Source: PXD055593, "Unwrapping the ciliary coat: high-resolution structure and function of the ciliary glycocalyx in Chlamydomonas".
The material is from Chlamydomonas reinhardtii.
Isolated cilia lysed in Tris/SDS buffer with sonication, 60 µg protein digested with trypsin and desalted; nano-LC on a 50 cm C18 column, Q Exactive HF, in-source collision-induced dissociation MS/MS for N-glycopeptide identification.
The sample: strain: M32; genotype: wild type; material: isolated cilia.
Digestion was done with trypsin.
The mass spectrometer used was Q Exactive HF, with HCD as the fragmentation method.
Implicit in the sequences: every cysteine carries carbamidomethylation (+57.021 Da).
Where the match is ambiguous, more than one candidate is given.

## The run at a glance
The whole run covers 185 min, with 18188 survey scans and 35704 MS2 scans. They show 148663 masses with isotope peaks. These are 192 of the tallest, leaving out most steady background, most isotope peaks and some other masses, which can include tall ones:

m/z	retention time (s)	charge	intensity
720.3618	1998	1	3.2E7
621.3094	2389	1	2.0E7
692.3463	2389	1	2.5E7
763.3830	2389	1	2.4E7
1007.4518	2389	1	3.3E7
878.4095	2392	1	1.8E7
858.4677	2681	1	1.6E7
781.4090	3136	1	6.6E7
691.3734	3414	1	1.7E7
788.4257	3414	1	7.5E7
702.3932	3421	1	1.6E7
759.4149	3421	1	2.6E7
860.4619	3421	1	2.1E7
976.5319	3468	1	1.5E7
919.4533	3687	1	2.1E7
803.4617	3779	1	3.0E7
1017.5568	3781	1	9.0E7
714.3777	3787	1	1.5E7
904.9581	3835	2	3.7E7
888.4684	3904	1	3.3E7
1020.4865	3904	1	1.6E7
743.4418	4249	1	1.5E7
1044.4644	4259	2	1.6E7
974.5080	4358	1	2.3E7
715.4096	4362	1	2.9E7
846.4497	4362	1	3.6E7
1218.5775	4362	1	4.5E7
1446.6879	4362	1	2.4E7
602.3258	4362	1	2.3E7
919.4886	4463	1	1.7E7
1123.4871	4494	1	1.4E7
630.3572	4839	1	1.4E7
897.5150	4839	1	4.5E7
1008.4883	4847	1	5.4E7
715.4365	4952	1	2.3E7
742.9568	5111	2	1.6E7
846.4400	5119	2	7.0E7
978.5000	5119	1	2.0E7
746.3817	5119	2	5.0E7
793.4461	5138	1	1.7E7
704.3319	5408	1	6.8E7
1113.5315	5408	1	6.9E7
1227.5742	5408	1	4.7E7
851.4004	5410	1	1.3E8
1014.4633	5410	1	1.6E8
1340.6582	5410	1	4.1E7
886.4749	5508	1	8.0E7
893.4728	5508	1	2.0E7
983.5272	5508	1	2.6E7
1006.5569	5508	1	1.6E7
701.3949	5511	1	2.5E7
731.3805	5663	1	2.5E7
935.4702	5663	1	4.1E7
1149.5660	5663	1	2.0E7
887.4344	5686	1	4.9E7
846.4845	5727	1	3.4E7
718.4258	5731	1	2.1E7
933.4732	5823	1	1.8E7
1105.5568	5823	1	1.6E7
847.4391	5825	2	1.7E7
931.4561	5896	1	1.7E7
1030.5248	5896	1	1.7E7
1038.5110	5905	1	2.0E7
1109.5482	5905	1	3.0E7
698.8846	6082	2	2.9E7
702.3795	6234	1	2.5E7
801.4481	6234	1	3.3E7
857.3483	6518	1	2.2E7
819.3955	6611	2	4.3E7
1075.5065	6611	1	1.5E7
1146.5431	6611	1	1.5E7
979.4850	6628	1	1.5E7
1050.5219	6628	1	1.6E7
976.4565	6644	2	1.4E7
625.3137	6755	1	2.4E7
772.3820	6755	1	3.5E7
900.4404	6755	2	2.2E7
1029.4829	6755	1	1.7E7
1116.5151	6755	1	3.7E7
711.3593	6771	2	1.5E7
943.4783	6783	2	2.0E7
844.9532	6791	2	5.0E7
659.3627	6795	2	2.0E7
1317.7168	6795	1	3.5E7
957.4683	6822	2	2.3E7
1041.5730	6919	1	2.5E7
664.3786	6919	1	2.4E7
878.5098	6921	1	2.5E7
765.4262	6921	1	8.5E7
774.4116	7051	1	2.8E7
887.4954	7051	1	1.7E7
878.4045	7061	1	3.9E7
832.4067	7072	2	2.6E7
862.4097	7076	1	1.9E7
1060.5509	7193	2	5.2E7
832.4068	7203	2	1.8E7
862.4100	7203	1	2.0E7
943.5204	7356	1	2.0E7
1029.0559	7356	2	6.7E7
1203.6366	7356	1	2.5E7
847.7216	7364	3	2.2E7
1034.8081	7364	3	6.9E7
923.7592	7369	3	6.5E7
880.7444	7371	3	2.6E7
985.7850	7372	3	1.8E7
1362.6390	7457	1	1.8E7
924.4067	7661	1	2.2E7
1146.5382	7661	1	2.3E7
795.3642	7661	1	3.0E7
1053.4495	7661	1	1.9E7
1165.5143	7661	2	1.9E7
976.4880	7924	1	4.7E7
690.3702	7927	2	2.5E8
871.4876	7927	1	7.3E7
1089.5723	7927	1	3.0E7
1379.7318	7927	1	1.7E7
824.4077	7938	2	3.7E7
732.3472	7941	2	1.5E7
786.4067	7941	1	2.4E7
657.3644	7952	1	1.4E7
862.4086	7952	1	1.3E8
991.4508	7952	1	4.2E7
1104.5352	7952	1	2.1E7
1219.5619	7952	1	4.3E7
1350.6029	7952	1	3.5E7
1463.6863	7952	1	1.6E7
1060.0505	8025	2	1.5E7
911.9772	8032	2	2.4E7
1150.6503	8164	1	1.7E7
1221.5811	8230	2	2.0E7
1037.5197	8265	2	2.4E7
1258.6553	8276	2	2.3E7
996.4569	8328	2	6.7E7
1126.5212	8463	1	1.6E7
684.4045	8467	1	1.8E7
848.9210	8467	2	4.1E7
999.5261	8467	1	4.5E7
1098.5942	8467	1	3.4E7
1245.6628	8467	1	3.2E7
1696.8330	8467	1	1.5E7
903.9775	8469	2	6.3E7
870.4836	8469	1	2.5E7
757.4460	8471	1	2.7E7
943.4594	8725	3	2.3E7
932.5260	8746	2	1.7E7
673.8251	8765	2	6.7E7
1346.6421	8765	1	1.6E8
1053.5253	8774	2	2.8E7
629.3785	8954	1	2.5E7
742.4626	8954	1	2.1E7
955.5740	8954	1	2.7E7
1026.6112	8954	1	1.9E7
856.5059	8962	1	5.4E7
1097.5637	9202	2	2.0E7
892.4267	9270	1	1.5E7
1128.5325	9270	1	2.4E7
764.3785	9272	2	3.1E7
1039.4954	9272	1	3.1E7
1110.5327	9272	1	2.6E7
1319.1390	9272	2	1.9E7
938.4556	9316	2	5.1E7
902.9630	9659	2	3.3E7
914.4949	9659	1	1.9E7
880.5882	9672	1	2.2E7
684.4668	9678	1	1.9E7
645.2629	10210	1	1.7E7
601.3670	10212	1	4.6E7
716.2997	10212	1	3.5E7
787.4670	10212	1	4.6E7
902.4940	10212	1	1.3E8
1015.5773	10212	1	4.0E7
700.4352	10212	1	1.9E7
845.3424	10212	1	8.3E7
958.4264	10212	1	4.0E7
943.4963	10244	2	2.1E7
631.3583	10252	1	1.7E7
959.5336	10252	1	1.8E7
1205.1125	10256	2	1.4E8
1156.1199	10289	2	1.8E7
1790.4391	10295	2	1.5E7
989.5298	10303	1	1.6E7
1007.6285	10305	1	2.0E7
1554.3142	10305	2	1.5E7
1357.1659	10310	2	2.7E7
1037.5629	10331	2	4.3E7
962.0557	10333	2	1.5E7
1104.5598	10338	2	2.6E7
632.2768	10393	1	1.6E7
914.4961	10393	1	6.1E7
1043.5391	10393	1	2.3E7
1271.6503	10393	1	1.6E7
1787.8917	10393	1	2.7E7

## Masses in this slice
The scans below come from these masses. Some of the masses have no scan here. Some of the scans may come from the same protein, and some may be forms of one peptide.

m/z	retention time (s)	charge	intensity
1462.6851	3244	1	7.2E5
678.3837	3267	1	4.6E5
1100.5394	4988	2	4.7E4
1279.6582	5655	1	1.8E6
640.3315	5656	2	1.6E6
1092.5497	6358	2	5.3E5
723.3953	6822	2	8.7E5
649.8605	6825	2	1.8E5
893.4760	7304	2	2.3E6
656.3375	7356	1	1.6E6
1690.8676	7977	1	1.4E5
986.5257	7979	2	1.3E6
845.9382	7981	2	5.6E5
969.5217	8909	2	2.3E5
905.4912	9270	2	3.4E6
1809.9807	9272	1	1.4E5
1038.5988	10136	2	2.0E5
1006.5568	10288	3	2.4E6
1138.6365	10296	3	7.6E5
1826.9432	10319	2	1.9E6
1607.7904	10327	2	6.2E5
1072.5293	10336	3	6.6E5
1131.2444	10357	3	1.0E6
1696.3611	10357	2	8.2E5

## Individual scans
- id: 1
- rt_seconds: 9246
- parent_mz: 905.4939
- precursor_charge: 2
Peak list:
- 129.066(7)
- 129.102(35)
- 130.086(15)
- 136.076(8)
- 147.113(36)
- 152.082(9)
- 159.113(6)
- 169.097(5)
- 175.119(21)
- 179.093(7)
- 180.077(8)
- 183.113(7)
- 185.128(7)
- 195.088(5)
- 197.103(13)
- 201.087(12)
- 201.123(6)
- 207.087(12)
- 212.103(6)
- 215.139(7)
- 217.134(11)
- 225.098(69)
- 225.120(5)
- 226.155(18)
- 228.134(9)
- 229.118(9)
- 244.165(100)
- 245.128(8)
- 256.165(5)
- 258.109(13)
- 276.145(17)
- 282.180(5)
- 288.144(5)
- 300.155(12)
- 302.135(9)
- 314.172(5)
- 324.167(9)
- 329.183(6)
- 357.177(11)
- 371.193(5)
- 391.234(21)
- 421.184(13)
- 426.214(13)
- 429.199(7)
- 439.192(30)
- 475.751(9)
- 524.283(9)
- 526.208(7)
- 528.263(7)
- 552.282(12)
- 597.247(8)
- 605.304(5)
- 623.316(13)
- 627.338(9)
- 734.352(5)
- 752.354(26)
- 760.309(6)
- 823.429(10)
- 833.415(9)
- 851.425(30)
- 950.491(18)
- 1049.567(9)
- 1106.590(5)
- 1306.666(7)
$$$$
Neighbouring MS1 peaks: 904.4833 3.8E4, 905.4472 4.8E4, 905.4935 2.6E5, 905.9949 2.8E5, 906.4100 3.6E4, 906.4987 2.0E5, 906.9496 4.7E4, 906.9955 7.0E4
Fragment ions:
129.066  int. GA
129.102  y1-H2O
130.086  y1-NH3
147.113  y1
185.128  int. LA
197.103  a2
201.087  int. AE
201.123  int. DL-CO
207.087  b2-H2O
217.134  int. FP-CO
225.098  b2
226.155  y2-H2O
228.134  int. VGA
229.118  int. DL
244.165  y2
245.128  int. FP
256.165  int. VVG
258.109  int. GAE
300.155  int. DLA
302.135  int. SVD
314.172  int. LAE
324.167  b3
357.177  int. VGAE
371.193  int. GAEI
391.234  y3
421.184  b4-H2O
426.214  b8++
429.199  int. DLAE
439.192  b4
475.751  b9++
524.283  a5
552.282  b5
605.304  b6-H2O
623.316  b6
734.352  b7-H2O
752.354  b7
823.429  b16-H2O++
833.415  b8-H2O
851.425  b8
950.491  b9
1049.567  b10
1106.590  b11
1306.666  b13
Leading candidate: HSVDLAEVVVGAEIFPK
Certainty: 99%
Protein: Sperm-associated antigen 6 (CHLRE_09g394251v5, A0A2K3DEG1)

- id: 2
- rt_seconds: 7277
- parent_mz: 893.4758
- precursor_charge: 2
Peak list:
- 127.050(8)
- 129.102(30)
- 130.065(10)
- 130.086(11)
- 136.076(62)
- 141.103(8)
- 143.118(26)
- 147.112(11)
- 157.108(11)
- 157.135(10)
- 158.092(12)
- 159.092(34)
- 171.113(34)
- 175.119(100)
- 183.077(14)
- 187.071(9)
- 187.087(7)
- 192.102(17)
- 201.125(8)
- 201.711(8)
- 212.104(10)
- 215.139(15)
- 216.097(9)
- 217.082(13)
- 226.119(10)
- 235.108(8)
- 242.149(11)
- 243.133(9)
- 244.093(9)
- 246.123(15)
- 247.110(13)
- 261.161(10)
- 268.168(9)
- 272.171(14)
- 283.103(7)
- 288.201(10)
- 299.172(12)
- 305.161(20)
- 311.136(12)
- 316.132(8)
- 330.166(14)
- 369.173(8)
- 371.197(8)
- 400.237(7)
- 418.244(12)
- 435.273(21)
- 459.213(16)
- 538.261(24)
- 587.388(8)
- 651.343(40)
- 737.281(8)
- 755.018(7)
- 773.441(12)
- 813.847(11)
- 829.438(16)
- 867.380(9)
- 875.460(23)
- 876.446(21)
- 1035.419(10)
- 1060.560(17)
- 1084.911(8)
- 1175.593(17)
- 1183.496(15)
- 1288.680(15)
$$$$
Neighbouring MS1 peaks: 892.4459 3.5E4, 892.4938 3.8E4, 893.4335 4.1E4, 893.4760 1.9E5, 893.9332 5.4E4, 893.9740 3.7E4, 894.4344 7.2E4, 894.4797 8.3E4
Fragment ions:
143.118  a2
157.108  y1-H2O
158.092  y1-NH3
171.113  b2
175.119  y1
216.097  int. ASG
288.201  y2
299.172  b3
587.388  y5
773.441  y7
1060.560  y10
1175.593  y11
1288.680  y12
Leading candidate: GLQAQLDEASGEVVTLR
Certainty: 99%
Protein: Uncharacterized protein (CHLRE_12g495000v5, A0A2K3D1Z4)

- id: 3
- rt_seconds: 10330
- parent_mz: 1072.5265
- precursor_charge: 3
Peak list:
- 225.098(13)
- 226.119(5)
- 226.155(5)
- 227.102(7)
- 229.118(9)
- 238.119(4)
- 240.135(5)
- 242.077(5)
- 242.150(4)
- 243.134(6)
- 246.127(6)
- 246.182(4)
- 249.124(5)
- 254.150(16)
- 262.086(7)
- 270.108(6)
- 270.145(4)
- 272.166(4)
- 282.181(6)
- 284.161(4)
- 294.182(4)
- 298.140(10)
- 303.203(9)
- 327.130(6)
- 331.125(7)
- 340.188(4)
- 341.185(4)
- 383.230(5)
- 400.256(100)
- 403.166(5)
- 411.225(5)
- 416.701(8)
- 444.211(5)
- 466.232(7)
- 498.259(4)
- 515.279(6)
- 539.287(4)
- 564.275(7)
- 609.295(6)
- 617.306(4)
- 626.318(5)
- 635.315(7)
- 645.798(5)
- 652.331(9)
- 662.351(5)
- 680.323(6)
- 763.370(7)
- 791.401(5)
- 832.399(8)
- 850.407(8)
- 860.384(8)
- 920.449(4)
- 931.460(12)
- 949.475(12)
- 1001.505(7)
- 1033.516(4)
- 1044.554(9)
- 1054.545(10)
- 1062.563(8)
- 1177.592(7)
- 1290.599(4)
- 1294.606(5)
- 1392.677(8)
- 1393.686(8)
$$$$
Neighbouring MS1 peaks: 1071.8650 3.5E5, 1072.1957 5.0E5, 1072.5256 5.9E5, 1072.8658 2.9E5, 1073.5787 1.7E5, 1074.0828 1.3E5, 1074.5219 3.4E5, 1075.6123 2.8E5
Fragment ions:
225.098  b2
227.102  int. PE
229.118  int. ID
242.150  int. GAL
243.134  int. EL
246.182  y2
254.150  int. PGV
262.086  int. TC
270.108  int. DPG
303.203  y3
331.125  int. DSGA
340.188  int. PEL
383.230  y4-NH3
400.256  y4
403.166  int. CLE
411.225  int. PELA
416.701  b8-H2O++
466.232  b9-H2O++
498.259  y5-NH3
515.279  y5
539.287  int. PELAQ
564.275  b5
617.306  b6-H2O
626.318  int. PELAQS
635.315  b6
662.351  y6
763.370  b7
791.401  y7
832.399  b8-H2O
850.407  b8
920.449  y8
931.460  b9-H2O
949.475  b9
1033.516  y9
1044.554  b10-H2O
1062.563  b10
1177.592  b11
1294.606  y11
1392.677  b14
1393.686  y12
Leading candidate: HSPELAQSVIDSGALDSLVTCLEEFDPGVK via the M+2 peak
Certainty: 99%
Protein: Sperm-associated antigen 6 (CHLRE_09g394251v5, A0A2K3DEG1)

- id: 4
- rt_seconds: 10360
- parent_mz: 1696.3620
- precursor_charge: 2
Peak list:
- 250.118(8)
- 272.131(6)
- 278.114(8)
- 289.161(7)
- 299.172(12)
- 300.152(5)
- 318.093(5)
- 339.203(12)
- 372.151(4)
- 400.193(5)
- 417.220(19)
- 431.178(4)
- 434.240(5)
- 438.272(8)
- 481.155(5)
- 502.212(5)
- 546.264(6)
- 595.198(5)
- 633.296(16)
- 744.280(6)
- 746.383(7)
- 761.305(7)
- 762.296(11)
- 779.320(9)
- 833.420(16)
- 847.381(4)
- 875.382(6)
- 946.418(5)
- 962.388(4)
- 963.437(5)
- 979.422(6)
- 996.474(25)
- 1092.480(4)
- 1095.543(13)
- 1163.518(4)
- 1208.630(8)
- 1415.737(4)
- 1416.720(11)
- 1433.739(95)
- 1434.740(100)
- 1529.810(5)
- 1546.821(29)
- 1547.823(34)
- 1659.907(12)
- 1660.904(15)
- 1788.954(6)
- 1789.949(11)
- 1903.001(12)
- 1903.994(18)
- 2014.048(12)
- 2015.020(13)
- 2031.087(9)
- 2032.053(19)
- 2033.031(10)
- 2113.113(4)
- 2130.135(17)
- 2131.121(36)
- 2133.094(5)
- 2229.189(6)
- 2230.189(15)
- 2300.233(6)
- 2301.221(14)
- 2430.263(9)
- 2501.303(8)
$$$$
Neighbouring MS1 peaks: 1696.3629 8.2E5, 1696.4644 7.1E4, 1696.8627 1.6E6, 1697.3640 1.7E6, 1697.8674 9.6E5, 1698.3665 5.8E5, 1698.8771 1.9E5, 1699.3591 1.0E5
Fragment ions:
250.118  int. NY-CO
272.131  y2-NH3
278.114  int. NY
289.161  y2
299.172  b3
318.093  int. SDD
339.203  int. LPQ
372.151  int. QNE
400.193  y3-NH3
417.220  y3
431.178  int. SDDL
438.272  int. PQLV
481.155  int. YSDD
546.264  y4
633.296  y5
746.383  y6
761.305  b7-H2O
762.296  b7-NH3
779.320  b7
833.420  y7
875.382  b8-NH3
946.418  b9-NH3
963.437  b9
996.474  y8
1092.480  b10
1095.543  y9
1163.518  b11
1208.630  y10
1415.737  y12-H2O
1416.720  y12-NH3
1433.739  y12
1434.740  y12 isotope
1529.810  y13-NH3
1546.821  y13
1547.823  y13 isotope
1659.907  y14
1660.904  y14 isotope
1788.954  y15
1789.949  y15 isotope
1903.001  y16
1903.994  y16 isotope
2014.048  y17-NH3
2113.113  y18-NH3
2130.135  y18
2131.121  y18 isotope
2229.189  y19
2230.189  y19 isotope
2300.233  y20
2301.221  y20 isotope
Leading candidate: LANYSDDLAEAVVQNEILPQLVYSLSEQNR
Certainty: 99%
Protein: Sperm-associated antigen 6 (CHLRE_09g394251v5, A0A2K3DEG1)

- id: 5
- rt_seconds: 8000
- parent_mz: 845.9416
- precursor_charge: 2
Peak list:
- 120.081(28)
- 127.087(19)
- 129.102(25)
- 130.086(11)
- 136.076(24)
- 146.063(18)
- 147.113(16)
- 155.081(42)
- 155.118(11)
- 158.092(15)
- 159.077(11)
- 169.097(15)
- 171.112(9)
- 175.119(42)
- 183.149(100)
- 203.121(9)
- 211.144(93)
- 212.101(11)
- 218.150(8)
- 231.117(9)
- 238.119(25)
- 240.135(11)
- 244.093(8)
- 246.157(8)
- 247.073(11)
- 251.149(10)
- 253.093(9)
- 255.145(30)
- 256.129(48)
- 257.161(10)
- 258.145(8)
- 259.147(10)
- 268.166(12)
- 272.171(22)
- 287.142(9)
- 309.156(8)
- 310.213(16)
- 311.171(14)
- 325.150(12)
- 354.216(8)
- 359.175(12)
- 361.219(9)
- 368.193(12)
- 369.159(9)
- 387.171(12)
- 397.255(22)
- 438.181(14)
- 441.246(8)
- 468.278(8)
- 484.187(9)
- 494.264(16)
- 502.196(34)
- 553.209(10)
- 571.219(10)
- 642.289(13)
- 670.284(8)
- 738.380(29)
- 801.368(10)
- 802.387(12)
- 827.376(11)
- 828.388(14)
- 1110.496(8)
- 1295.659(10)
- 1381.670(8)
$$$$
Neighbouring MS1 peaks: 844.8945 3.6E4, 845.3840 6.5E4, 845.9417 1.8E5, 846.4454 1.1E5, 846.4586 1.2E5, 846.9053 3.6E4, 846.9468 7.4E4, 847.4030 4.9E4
Fragment ions:
129.102  y1-H2O
130.086  y1-NH3
147.113  y1
183.149  a2
211.144  b2
240.135  int. VSA-H2O
258.145  int. VSA
310.213  b3
397.255  y3
468.278  b5
494.264  y4-H2O
738.380  y6
1110.496  y9
1381.670  y12
Leading candidate: PLVSALNEEPEDHLK
Certainty: 99%
Protein: Sperm-associated antigen 6 (CHLRE_09g394251v5, A0A2K3DEG1)

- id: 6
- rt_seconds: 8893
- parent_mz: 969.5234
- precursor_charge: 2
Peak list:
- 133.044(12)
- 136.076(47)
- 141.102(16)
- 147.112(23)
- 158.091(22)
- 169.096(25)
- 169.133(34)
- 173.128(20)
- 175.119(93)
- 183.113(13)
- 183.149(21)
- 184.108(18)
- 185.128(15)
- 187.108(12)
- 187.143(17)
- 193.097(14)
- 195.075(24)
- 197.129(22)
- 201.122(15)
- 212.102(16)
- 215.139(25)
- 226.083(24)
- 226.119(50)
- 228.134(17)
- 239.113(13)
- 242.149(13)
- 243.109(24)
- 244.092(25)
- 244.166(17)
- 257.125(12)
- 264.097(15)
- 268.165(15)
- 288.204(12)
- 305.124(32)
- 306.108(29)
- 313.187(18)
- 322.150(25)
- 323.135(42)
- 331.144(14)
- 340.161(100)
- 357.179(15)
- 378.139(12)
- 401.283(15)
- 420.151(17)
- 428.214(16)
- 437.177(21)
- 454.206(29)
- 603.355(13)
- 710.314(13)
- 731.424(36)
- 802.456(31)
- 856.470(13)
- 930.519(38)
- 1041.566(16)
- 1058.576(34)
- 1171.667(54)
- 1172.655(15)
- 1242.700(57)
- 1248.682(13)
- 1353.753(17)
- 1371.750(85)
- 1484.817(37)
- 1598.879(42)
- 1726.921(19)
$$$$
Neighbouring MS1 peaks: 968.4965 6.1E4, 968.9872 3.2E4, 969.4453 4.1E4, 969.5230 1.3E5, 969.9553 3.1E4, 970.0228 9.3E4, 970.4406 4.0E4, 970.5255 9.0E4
Fragment ions:
158.091  y1-NH3
175.119  y1
184.108  a2
185.128  int. AL
195.075  b2-NH3
212.102  b2
226.119  int. PQ
228.134  int. NI
242.149  int. LQ
243.109  int. QN
257.125  int. QQ
288.204  y2
313.187  int. ALQ
322.150  b3-H2O
323.135  b3-NH3
331.144  int. AGAM
340.161  b3
357.179  int. NIE
401.283  y3
428.214  int. NIEA
437.177  b4-NH3
454.206  b4
603.355  y5
731.424  y7
802.456  y8
930.519  y9
1041.566  y10-NH3
1058.576  y10
1171.667  y11
1242.700  y12
1353.753  y13-H2O
1371.750  y13
1484.817  y14
1598.879  y15
1726.921  y16
Leading candidate: NPQNIEALQQAGAMALLR
Certainty: 99%
Protein: Sperm-associated antigen 6 (CHLRE_09g394251v5, A0A2K3DEG1)

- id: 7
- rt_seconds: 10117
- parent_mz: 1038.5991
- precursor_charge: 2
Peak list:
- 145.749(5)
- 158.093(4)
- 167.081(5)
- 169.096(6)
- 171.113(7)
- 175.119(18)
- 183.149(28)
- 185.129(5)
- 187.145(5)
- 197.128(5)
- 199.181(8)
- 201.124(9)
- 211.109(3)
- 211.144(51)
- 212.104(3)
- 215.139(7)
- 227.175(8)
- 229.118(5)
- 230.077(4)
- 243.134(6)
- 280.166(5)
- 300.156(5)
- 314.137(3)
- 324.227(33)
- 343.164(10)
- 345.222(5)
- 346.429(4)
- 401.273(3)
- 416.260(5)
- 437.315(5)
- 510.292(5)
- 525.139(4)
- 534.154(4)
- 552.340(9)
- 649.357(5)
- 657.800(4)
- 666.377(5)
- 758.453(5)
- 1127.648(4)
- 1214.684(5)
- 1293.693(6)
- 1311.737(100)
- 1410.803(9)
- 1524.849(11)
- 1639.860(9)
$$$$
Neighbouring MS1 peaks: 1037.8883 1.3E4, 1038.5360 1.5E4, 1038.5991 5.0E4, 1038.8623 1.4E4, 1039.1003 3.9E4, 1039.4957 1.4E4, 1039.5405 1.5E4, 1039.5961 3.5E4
Fragment ions:
158.093  y1-NH3
171.113  int. LG
175.119  y1
183.149  a2
185.129  int. AL
197.128  int. VP
199.181  int. LL-CO
201.124  int. SI
211.144  b2
227.175  int. LL
229.118  int. LD
230.077  int. DN
324.227  b3
345.222  y3
416.260  y4
437.315  b4
552.340  b5
649.357  b6-NH3
666.377  b6
758.453  y8
1127.648  y11
1214.684  y12
1311.737  y13
1410.803  y14
1524.849  y15
1639.860  y16
Leading candidate: PLLLDNVPSIQQSAALALGR
Certainty: 99%
Protein: Sperm-associated antigen 6 (CHLRE_09g394251v5, A0A2K3DEG1)

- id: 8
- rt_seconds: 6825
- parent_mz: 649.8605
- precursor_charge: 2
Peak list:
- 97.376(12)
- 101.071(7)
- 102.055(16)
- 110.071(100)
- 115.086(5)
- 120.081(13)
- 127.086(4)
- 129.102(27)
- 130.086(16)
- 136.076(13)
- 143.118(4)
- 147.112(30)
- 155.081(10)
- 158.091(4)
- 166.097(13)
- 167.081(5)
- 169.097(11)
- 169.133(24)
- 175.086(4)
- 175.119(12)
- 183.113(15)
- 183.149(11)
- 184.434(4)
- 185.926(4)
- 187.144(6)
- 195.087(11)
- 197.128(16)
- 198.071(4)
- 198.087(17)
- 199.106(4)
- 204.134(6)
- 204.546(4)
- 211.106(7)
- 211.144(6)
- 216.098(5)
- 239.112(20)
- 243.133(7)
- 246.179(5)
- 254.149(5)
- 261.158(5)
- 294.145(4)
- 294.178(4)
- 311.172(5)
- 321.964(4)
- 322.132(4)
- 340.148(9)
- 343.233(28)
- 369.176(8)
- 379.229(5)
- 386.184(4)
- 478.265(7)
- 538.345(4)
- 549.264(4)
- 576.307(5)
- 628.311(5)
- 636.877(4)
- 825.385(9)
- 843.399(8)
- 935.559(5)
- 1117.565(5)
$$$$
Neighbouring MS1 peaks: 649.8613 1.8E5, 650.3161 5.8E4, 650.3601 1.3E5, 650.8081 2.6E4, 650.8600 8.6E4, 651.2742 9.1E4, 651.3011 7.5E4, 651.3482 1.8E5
Fragment ions:
101.071  immonium Q
102.055  immonium E
110.071  immonium H
120.081  immonium F
129.102  y1-H2O
130.086  y1-NH3
147.112  y1
239.112  b2
246.179  y2
343.233  y3
386.184  b3
628.311  b5
825.385  b7-H2O
843.399  b7
Leading candidate: HTFLEQSLPVK
Certainty: 99%
Protein: adenylate kinase (CHLRE_01g029750v5, A0A2K3E6L7)

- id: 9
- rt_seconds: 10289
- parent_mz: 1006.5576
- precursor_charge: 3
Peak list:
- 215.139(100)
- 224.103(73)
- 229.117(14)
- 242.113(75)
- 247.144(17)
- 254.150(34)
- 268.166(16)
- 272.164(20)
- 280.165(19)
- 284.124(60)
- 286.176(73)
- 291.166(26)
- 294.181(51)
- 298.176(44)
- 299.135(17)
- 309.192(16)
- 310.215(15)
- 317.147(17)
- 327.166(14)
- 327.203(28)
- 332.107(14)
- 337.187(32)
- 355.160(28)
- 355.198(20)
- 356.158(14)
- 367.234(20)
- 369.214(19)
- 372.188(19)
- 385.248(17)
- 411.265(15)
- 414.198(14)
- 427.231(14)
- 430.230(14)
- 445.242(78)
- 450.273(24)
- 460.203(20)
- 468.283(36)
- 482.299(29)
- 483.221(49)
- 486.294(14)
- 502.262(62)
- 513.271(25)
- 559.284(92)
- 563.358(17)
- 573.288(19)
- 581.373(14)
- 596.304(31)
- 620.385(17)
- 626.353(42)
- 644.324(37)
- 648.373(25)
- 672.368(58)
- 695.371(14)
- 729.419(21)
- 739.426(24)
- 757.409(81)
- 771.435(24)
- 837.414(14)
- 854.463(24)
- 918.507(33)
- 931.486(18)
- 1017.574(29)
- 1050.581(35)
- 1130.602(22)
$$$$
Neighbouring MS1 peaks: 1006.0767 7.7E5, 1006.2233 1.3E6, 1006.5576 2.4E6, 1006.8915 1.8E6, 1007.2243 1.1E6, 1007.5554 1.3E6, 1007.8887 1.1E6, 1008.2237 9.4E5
Fragment ions:
224.103  int. PGS-H2O
242.113  int. PGS
254.150  int. VPG
280.165  int. SLP-H2O
284.124  int. PAD
291.166  y3
294.181  int. PPV
298.176  int. SLP
299.135  int. GPGS
327.166  b3-H2O
327.203  int. VLGG
332.107  int. SED
355.160  int. PADA
355.198  int. PGSL
369.214  int. SLPA
427.231  y5-H2O
445.242  y5
460.203  b4
483.221  int. PADAQ
502.262  y6
559.284  y7
573.288  b5
596.304  int. PADAQI
644.324  b6
672.368  y8
729.419  a7
757.409  b7
771.435  y9
854.463  b8
918.507  y10
1017.574  y11
1050.581  b10
Leading candidate: KSEDIALPPVPGSLPADAQIVFVLGGPGSGK via the M+1 peak
Certainty: 90%
Protein: adenylate kinase (CHLRE_01g029750v5, A0A2K3E6L7)

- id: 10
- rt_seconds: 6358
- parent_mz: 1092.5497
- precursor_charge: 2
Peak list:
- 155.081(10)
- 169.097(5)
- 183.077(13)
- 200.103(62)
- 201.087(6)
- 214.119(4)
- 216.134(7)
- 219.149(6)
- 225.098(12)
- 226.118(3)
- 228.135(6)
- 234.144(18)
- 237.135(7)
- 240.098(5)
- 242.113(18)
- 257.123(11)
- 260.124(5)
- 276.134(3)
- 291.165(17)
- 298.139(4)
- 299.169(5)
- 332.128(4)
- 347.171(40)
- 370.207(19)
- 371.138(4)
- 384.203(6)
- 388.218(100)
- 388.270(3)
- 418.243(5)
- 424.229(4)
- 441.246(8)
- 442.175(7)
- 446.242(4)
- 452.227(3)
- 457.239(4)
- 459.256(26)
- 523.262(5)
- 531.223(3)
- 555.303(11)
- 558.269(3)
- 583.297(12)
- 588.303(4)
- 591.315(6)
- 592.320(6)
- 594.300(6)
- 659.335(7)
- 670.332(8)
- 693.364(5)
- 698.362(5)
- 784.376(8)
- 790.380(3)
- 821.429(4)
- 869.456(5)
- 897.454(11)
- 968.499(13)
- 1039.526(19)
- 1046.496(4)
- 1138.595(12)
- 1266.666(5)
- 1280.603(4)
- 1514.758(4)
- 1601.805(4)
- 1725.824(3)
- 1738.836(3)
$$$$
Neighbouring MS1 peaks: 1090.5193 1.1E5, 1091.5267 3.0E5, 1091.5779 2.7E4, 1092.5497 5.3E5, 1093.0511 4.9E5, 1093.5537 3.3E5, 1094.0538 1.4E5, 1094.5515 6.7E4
Fragment ions:
155.081  int. PG
169.097  int. AP
183.077  b2-NH3
200.103  b2
201.087  int. AE
216.134  y2-H2O
225.098  int. HS
226.118  int. APG
228.135  int. VQ
234.144  y2
237.135  int. VH
242.113  int. PGS
257.123  int. QQ
276.134  int. QF
291.165  y3
298.139  int. EAP
299.169  int. AVQ
332.128  int. MAE
347.171  b3
370.207  y4-H2O
384.203  int. FVH
388.218  y4
418.243  a4
441.246  y5-H2O
446.242  b4
459.256  y5
555.303  a5
583.297  b5
588.303  y6
659.335  y7
670.332  b6
784.376  b8
790.380  y8
897.454  b9
968.499  b10
1039.526  b11
1046.496  y10
1138.595  b12
1266.666  b13
1514.758  y16
1601.805  y17
1725.824  b17
1738.836  y18
Leading candidate: AQFVHSGGLAAVQQMAEAPGSK
Certainty: 99%
Protein: Sperm-associated antigen 6 (CHLRE_09g394251v5, A0A2K3DEG1)

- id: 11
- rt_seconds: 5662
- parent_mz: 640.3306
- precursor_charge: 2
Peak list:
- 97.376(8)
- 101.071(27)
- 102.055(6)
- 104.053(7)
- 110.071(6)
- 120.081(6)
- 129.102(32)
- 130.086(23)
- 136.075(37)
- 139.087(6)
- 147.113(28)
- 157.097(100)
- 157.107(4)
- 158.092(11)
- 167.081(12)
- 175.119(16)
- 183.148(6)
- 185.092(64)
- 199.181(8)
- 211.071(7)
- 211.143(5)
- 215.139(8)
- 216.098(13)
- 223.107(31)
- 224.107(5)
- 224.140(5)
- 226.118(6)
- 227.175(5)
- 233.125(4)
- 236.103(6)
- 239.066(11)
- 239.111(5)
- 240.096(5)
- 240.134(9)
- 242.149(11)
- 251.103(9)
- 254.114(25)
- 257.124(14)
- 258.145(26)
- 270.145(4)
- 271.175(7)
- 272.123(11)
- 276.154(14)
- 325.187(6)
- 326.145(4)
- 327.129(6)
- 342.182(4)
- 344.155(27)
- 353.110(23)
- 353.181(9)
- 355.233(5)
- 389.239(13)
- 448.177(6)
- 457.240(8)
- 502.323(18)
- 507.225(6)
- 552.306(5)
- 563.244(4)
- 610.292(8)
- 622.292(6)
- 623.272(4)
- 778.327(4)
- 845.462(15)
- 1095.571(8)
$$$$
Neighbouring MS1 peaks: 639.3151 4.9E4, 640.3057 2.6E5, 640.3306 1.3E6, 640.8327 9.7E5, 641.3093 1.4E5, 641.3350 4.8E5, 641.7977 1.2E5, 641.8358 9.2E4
Fragment ions:
101.071  immonium Q
102.055  immonium E
129.102  y1-H2O
130.086  y1-NH3
136.075  immonium Y
147.113  y1
157.097  a2
167.081  b2-H2O
185.092  b2
199.181  int. LL-CO
216.098  int. SQ
223.107  int. SY-CO
227.175  int. LL
242.149  int. QL
251.103  int. SY
254.114  b3-H2O
257.124  int. QQ
258.145  y2-H2O
272.123  b3
276.154  y2
326.145  int. SQQ-H2O
344.155  int. SQQ
355.233  int. QLL
389.239  y3
457.240  int. SQQL
502.323  y4
563.244  int. PSYSQ
778.327  b7
845.462  y7
1095.571  y9
Leading candidate: SPSYSQQLLEK
Certainty: 99%
Protein: Sperm-associated antigen 6 (CHLRE_09g394251v5, A0A2K3DEG1)

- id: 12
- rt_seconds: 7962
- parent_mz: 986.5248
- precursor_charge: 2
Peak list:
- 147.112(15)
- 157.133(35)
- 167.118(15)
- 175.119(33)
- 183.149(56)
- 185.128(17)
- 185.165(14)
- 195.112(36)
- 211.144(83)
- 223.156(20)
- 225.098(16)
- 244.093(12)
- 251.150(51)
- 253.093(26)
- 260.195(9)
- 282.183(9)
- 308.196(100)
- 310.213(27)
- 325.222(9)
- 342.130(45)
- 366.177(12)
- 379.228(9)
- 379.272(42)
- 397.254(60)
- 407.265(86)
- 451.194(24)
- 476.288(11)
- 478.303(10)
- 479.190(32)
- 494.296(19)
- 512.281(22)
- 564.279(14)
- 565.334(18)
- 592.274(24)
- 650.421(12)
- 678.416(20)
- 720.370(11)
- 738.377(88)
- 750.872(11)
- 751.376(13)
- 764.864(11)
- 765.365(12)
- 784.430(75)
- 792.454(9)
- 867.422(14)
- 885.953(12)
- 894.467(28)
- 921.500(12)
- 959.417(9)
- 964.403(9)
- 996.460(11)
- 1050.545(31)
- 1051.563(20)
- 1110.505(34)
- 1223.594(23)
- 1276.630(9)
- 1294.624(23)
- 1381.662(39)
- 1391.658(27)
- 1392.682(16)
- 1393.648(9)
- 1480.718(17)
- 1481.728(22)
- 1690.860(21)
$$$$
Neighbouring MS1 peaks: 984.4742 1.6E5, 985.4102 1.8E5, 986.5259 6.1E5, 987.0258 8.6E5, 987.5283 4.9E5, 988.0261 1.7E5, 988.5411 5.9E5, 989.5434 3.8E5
Compared with scan 5, this peptide measures about 281.17 Da heavier. Shared peaks include that scan's y1, y3, y6, y9 and y12.
Fragment ions:
147.112  y1
157.133  a2
167.118  b2-H2O
185.128  b2
260.195  y2
282.183  b3
308.196  int. LPP
310.213  int. PLV
342.130  int. PED
366.177  int. DHL
379.228  b4
397.254  y3
407.265  int. PPLV
479.190  int. PEDH
494.296  int. PPLVS
512.281  y4
565.334  int. PPLVSA
592.274  int. PEDHL
650.421  a7
678.416  b7
720.370  y6-H2O
738.377  y6
867.422  y7
885.953  y16-NH3++
894.467  y16++
996.460  y8
1110.505  y9
1223.594  y10
1276.630  y11-H2O
1294.624  y11
1381.662  y12
1480.718  y13
1481.728  y13 isotope
1690.860  y15
Leading candidate: ALPPLVSALNEEPEDHLK
Certainty: 99%
Protein: Sperm-associated antigen 6 (CHLRE_09g394251v5, A0A2K3DEG1)

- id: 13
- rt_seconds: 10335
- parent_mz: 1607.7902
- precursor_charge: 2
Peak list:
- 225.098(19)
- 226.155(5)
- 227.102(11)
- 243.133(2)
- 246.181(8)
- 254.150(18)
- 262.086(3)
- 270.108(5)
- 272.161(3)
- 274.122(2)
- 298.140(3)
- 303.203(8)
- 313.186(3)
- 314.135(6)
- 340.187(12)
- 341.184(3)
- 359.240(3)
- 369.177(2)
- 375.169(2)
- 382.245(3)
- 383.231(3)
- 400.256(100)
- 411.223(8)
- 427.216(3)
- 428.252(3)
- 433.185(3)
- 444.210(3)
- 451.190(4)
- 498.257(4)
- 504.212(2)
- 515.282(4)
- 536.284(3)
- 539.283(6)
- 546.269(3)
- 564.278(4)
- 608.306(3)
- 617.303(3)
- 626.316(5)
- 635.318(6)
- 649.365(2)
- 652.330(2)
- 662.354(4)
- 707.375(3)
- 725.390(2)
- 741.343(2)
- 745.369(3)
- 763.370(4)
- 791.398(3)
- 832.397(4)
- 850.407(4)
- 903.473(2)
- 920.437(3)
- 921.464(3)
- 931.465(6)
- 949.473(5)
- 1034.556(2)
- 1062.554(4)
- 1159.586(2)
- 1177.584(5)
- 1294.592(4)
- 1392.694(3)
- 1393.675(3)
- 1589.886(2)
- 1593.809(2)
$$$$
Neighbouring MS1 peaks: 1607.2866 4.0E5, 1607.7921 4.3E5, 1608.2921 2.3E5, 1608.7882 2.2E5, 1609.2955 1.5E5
Fragment ions:
225.098  b2
227.102  int. PE
243.133  int. EL
246.181  y2
254.150  int. PGV
262.086  int. TC
270.108  int. DPG
274.122  int. CL
303.203  y3
313.186  int. LAQ
314.135  int. SPE
340.187  int. PEL
369.177  int. DPGV
375.169  int. TCL
382.245  y4-H2O
383.231  y4-NH3
400.256  y4
411.223  int. PELA
427.216  int. SPEL
428.252  int. QSVI
433.185  b4-H2O
451.190  b4
498.257  y5-NH3
504.212  int. TCLE
515.282  y5
536.284  a5
539.283  int. PELAQ
546.269  b5-H2O
564.278  b5
617.303  b6-H2O
626.316  int. PELAQS
635.318  b6
662.354  y6
745.369  b7-H2O
763.370  b7
791.398  y7
832.397  b8-H2O
850.407  b8
920.437  y8
931.465  b9-H2O
949.473  b9
1062.554  b10
1159.586  b11-H2O
1177.584  b11
1294.592  y11
1392.694  b14
1393.675  y12
1593.809  y14
Leading candidate: HSPELAQSVIDSGALDSLVTCLEEFDPGVK via the M+1 peak
Certainty: 99%
Protein: Sperm-associated antigen 6 (CHLRE_09g394251v5, A0A2K3DEG1)

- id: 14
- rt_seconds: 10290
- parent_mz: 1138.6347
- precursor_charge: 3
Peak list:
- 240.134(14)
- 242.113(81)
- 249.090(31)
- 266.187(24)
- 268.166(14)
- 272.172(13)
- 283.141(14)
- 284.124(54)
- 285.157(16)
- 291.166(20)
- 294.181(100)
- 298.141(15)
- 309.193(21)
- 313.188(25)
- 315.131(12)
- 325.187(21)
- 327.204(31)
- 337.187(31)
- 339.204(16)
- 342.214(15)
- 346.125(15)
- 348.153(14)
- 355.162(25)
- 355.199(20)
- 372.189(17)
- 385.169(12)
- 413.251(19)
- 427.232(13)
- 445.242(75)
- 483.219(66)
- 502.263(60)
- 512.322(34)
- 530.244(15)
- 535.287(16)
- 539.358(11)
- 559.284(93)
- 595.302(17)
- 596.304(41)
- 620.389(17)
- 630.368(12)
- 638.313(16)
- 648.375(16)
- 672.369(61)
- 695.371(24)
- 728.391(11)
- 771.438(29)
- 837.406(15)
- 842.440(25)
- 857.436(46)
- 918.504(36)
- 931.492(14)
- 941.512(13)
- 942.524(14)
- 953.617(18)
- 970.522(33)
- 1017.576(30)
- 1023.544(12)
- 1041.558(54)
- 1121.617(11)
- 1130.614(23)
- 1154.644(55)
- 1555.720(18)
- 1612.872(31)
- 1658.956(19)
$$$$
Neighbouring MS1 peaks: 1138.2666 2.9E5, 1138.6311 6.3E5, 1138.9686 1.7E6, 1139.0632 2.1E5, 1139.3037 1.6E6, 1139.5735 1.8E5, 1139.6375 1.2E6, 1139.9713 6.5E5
Fragment ions:
242.113  int. PGS
284.124  int. PAD
285.157  int. AAAA
291.166  y3
294.181  int. PPV
313.188  int. AQI
315.131  int. DAQ
325.187  b4-NH3
327.204  int. VLGG
342.214  b4
346.125  int. SEE
355.162  int. PADA
355.199  int. PGSL
413.251  b5
427.232  y5-H2O
445.242  y5
483.219  int. PADAQ
502.263  y6
512.322  b6
535.287  int. PPVPGS
559.284  y7
596.304  int. PADAQI
672.369  y8
728.391  b8
771.438  y9
857.436  b9
918.504  y10
942.524  a10
970.522  b10
1017.576  y11
1023.544  b11-H2O
1041.558  b11
1121.617  y24-H2O++
1130.614  y24++
1154.644  b12
1612.872  y17
Leading candidate: KAAAAVSEEIALPPVPGSLPADAQIVFVLGGPGSGK
Certainty: 90%
Protein: adenylate kinase (CHLRE_01g029750v5, A0A2K3E6L7)

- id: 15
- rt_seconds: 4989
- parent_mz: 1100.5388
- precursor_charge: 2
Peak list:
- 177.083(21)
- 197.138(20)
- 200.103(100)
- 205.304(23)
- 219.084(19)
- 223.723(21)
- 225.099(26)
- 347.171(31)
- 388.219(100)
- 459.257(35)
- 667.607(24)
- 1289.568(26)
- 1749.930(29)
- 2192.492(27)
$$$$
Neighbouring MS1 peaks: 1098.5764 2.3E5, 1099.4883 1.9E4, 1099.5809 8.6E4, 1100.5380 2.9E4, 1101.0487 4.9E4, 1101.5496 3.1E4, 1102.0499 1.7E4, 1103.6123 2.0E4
Against scan 10, this peptide measures about 15.98 Da heavier. Shared peaks include scan 10's b2, b3, y4 and y5.
Fragment ions:
200.103  b2
225.099  int. HS
347.171  b3
388.219  y4
459.257  y5
Leading candidate: AQFVHSGGLAAVQQM[+15.9949]AEAPGSK
Certainty: 60%
Protein: Sperm-associated antigen 6 (CHLRE_09g394251v5, A0A2K3DEG1), if the peptide is right

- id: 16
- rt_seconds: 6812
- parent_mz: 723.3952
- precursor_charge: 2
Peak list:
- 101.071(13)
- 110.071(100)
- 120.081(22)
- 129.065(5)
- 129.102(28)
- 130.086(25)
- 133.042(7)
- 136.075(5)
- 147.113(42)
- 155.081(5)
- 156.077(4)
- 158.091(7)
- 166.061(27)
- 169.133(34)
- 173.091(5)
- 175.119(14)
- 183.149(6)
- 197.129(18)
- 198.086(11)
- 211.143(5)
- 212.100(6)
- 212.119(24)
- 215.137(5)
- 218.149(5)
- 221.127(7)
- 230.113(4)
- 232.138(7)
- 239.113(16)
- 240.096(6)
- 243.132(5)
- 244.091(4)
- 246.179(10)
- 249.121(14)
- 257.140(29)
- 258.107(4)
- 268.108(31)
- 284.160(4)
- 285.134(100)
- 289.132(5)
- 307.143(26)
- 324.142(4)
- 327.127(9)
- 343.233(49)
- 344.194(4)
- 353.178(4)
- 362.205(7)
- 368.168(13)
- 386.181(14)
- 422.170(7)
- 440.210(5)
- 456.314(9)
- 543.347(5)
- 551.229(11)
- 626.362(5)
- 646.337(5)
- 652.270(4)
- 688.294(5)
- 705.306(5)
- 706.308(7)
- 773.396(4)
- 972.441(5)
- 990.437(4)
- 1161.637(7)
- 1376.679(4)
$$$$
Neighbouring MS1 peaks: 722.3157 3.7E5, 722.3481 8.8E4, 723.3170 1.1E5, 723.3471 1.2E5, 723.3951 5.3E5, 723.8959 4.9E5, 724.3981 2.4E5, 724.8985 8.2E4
Against scan 8, the neutral mass is about 147.07 Da heavier. Recurring here: scan 8's y1, y2 and y3. Shifted by that mass: scan 8's b2 to 386.181 (b3 here).
Fragment ions:
101.071  immonium Q
110.071  immonium H
120.081  immonium F
129.102  y1-H2O
130.086  y1-NH3
147.113  y1
169.133  int. PV-CO
183.149  int. LP-CO
197.129  int. PV
211.143  int. LP
215.137  int. LE-CO
221.127  int. TF-CO
230.113  int. EQ-CO
239.113  int. HT
240.096  int. EQ-H2O
243.132  int. LE
246.179  y2
249.121  int. TF
257.140  a2
258.107  int. EQ
285.134  b2
343.233  y3
344.194  int. TFL-H2O
362.205  int. TFL
368.168  b3-H2O
386.181  b3
456.314  y4
543.347  y5
646.337  b5
972.441  b8-H2O
1161.637  y10
Leading candidate: FHTFLEQSLPVK
Certainty: 99%
Protein: adenylate kinase (CHLRE_01g029750v5, A0A2K3E6L7)

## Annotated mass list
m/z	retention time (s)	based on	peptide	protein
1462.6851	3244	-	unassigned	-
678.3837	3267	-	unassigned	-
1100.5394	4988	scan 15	AQFVHSGGLAAVQQM[+15.9949]AEAPGSK (uncertain)	Sperm-associated antigen 6 (A0A2K3DEG1), if the peptide is right
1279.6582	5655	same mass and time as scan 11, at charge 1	SPSYSQQLLEK	Sperm-associated antigen 6 (A0A2K3DEG1)
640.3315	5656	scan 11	SPSYSQQLLEK	Sperm-associated antigen 6 (A0A2K3DEG1)
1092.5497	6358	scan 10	AQFVHSGGLAAVQQMAEAPGSK	Sperm-associated antigen 6 (A0A2K3DEG1)
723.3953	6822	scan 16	FHTFLEQSLPVK	adenylate kinase (A0A2K3E6L7)
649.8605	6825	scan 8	HTFLEQSLPVK	adenylate kinase (A0A2K3E6L7)
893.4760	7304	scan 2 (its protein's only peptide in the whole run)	GLQAQLDEASGEVVTLR	Uncharacterized protein (A0A2K3D1Z4) (rests on one peptide)
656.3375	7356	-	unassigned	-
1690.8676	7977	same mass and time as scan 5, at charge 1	PLVSALNEEPEDHLK	Sperm-associated antigen 6 (A0A2K3DEG1)
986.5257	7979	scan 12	ALPPLVSALNEEPEDHLK	Sperm-associated antigen 6 (A0A2K3DEG1)
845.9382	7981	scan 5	PLVSALNEEPEDHLK	Sperm-associated antigen 6 (A0A2K3DEG1)
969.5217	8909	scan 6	NPQNIEALQQAGAMALLR	Sperm-associated antigen 6 (A0A2K3DEG1)
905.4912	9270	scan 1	HSVDLAEVVVGAEIFPK	Sperm-associated antigen 6 (A0A2K3DEG1)
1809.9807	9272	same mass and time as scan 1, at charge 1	HSVDLAEVVVGAEIFPK	Sperm-associated antigen 6 (A0A2K3DEG1)
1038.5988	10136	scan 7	PLLLDNVPSIQQSAALALGR	Sperm-associated antigen 6 (A0A2K3DEG1)
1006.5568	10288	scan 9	KSEDIALPPVPGSLPADAQIVFVLGGPGSGK via the M+1 peak	adenylate kinase (A0A2K3E6L7)
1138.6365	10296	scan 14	KAAAAVSEEIALPPVPGSLPADAQIVFVLGGPGSGK	adenylate kinase (A0A2K3E6L7)
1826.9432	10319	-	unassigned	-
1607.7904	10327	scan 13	HSPELAQSVIDSGALDSLVTCLEEFDPGVK via the M+1 peak	Sperm-associated antigen 6 (A0A2K3DEG1)
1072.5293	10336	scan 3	HSPELAQSVIDSGALDSLVTCLEEFDPGVK via the M+2 peak	Sperm-associated antigen 6 (A0A2K3DEG1)
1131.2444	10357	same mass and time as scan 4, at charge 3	LANYSDDLAEAVVQNEILPQLVYSLSEQNR	Sperm-associated antigen 6 (A0A2K3DEG1)
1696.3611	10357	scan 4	LANYSDDLAEAVVQNEILPQLVYSLSEQNR	Sperm-associated antigen 6 (A0A2K3DEG1)

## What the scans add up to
- Scans 1, 3, 4, 5, 6, 7, 10, 11, 12 and 13: 9 peptides of Sperm-associated antigen 6 (CHLRE_09g394251v5, A0A2K3DEG1). These scans cover residues 30-97, 113-142, 239-255, 336-353, 449-470 and 491-501 of its 512 residues. Scan 15 may belong here too.
- Scans 8, 9, 14 and 16: 4 peptides of adenylate kinase (CHLRE_01g029750v5, A0A2K3E6L7). These scans cover residues 1127-1157, 1284-1295 and 1332-1367 of its 1747 residues.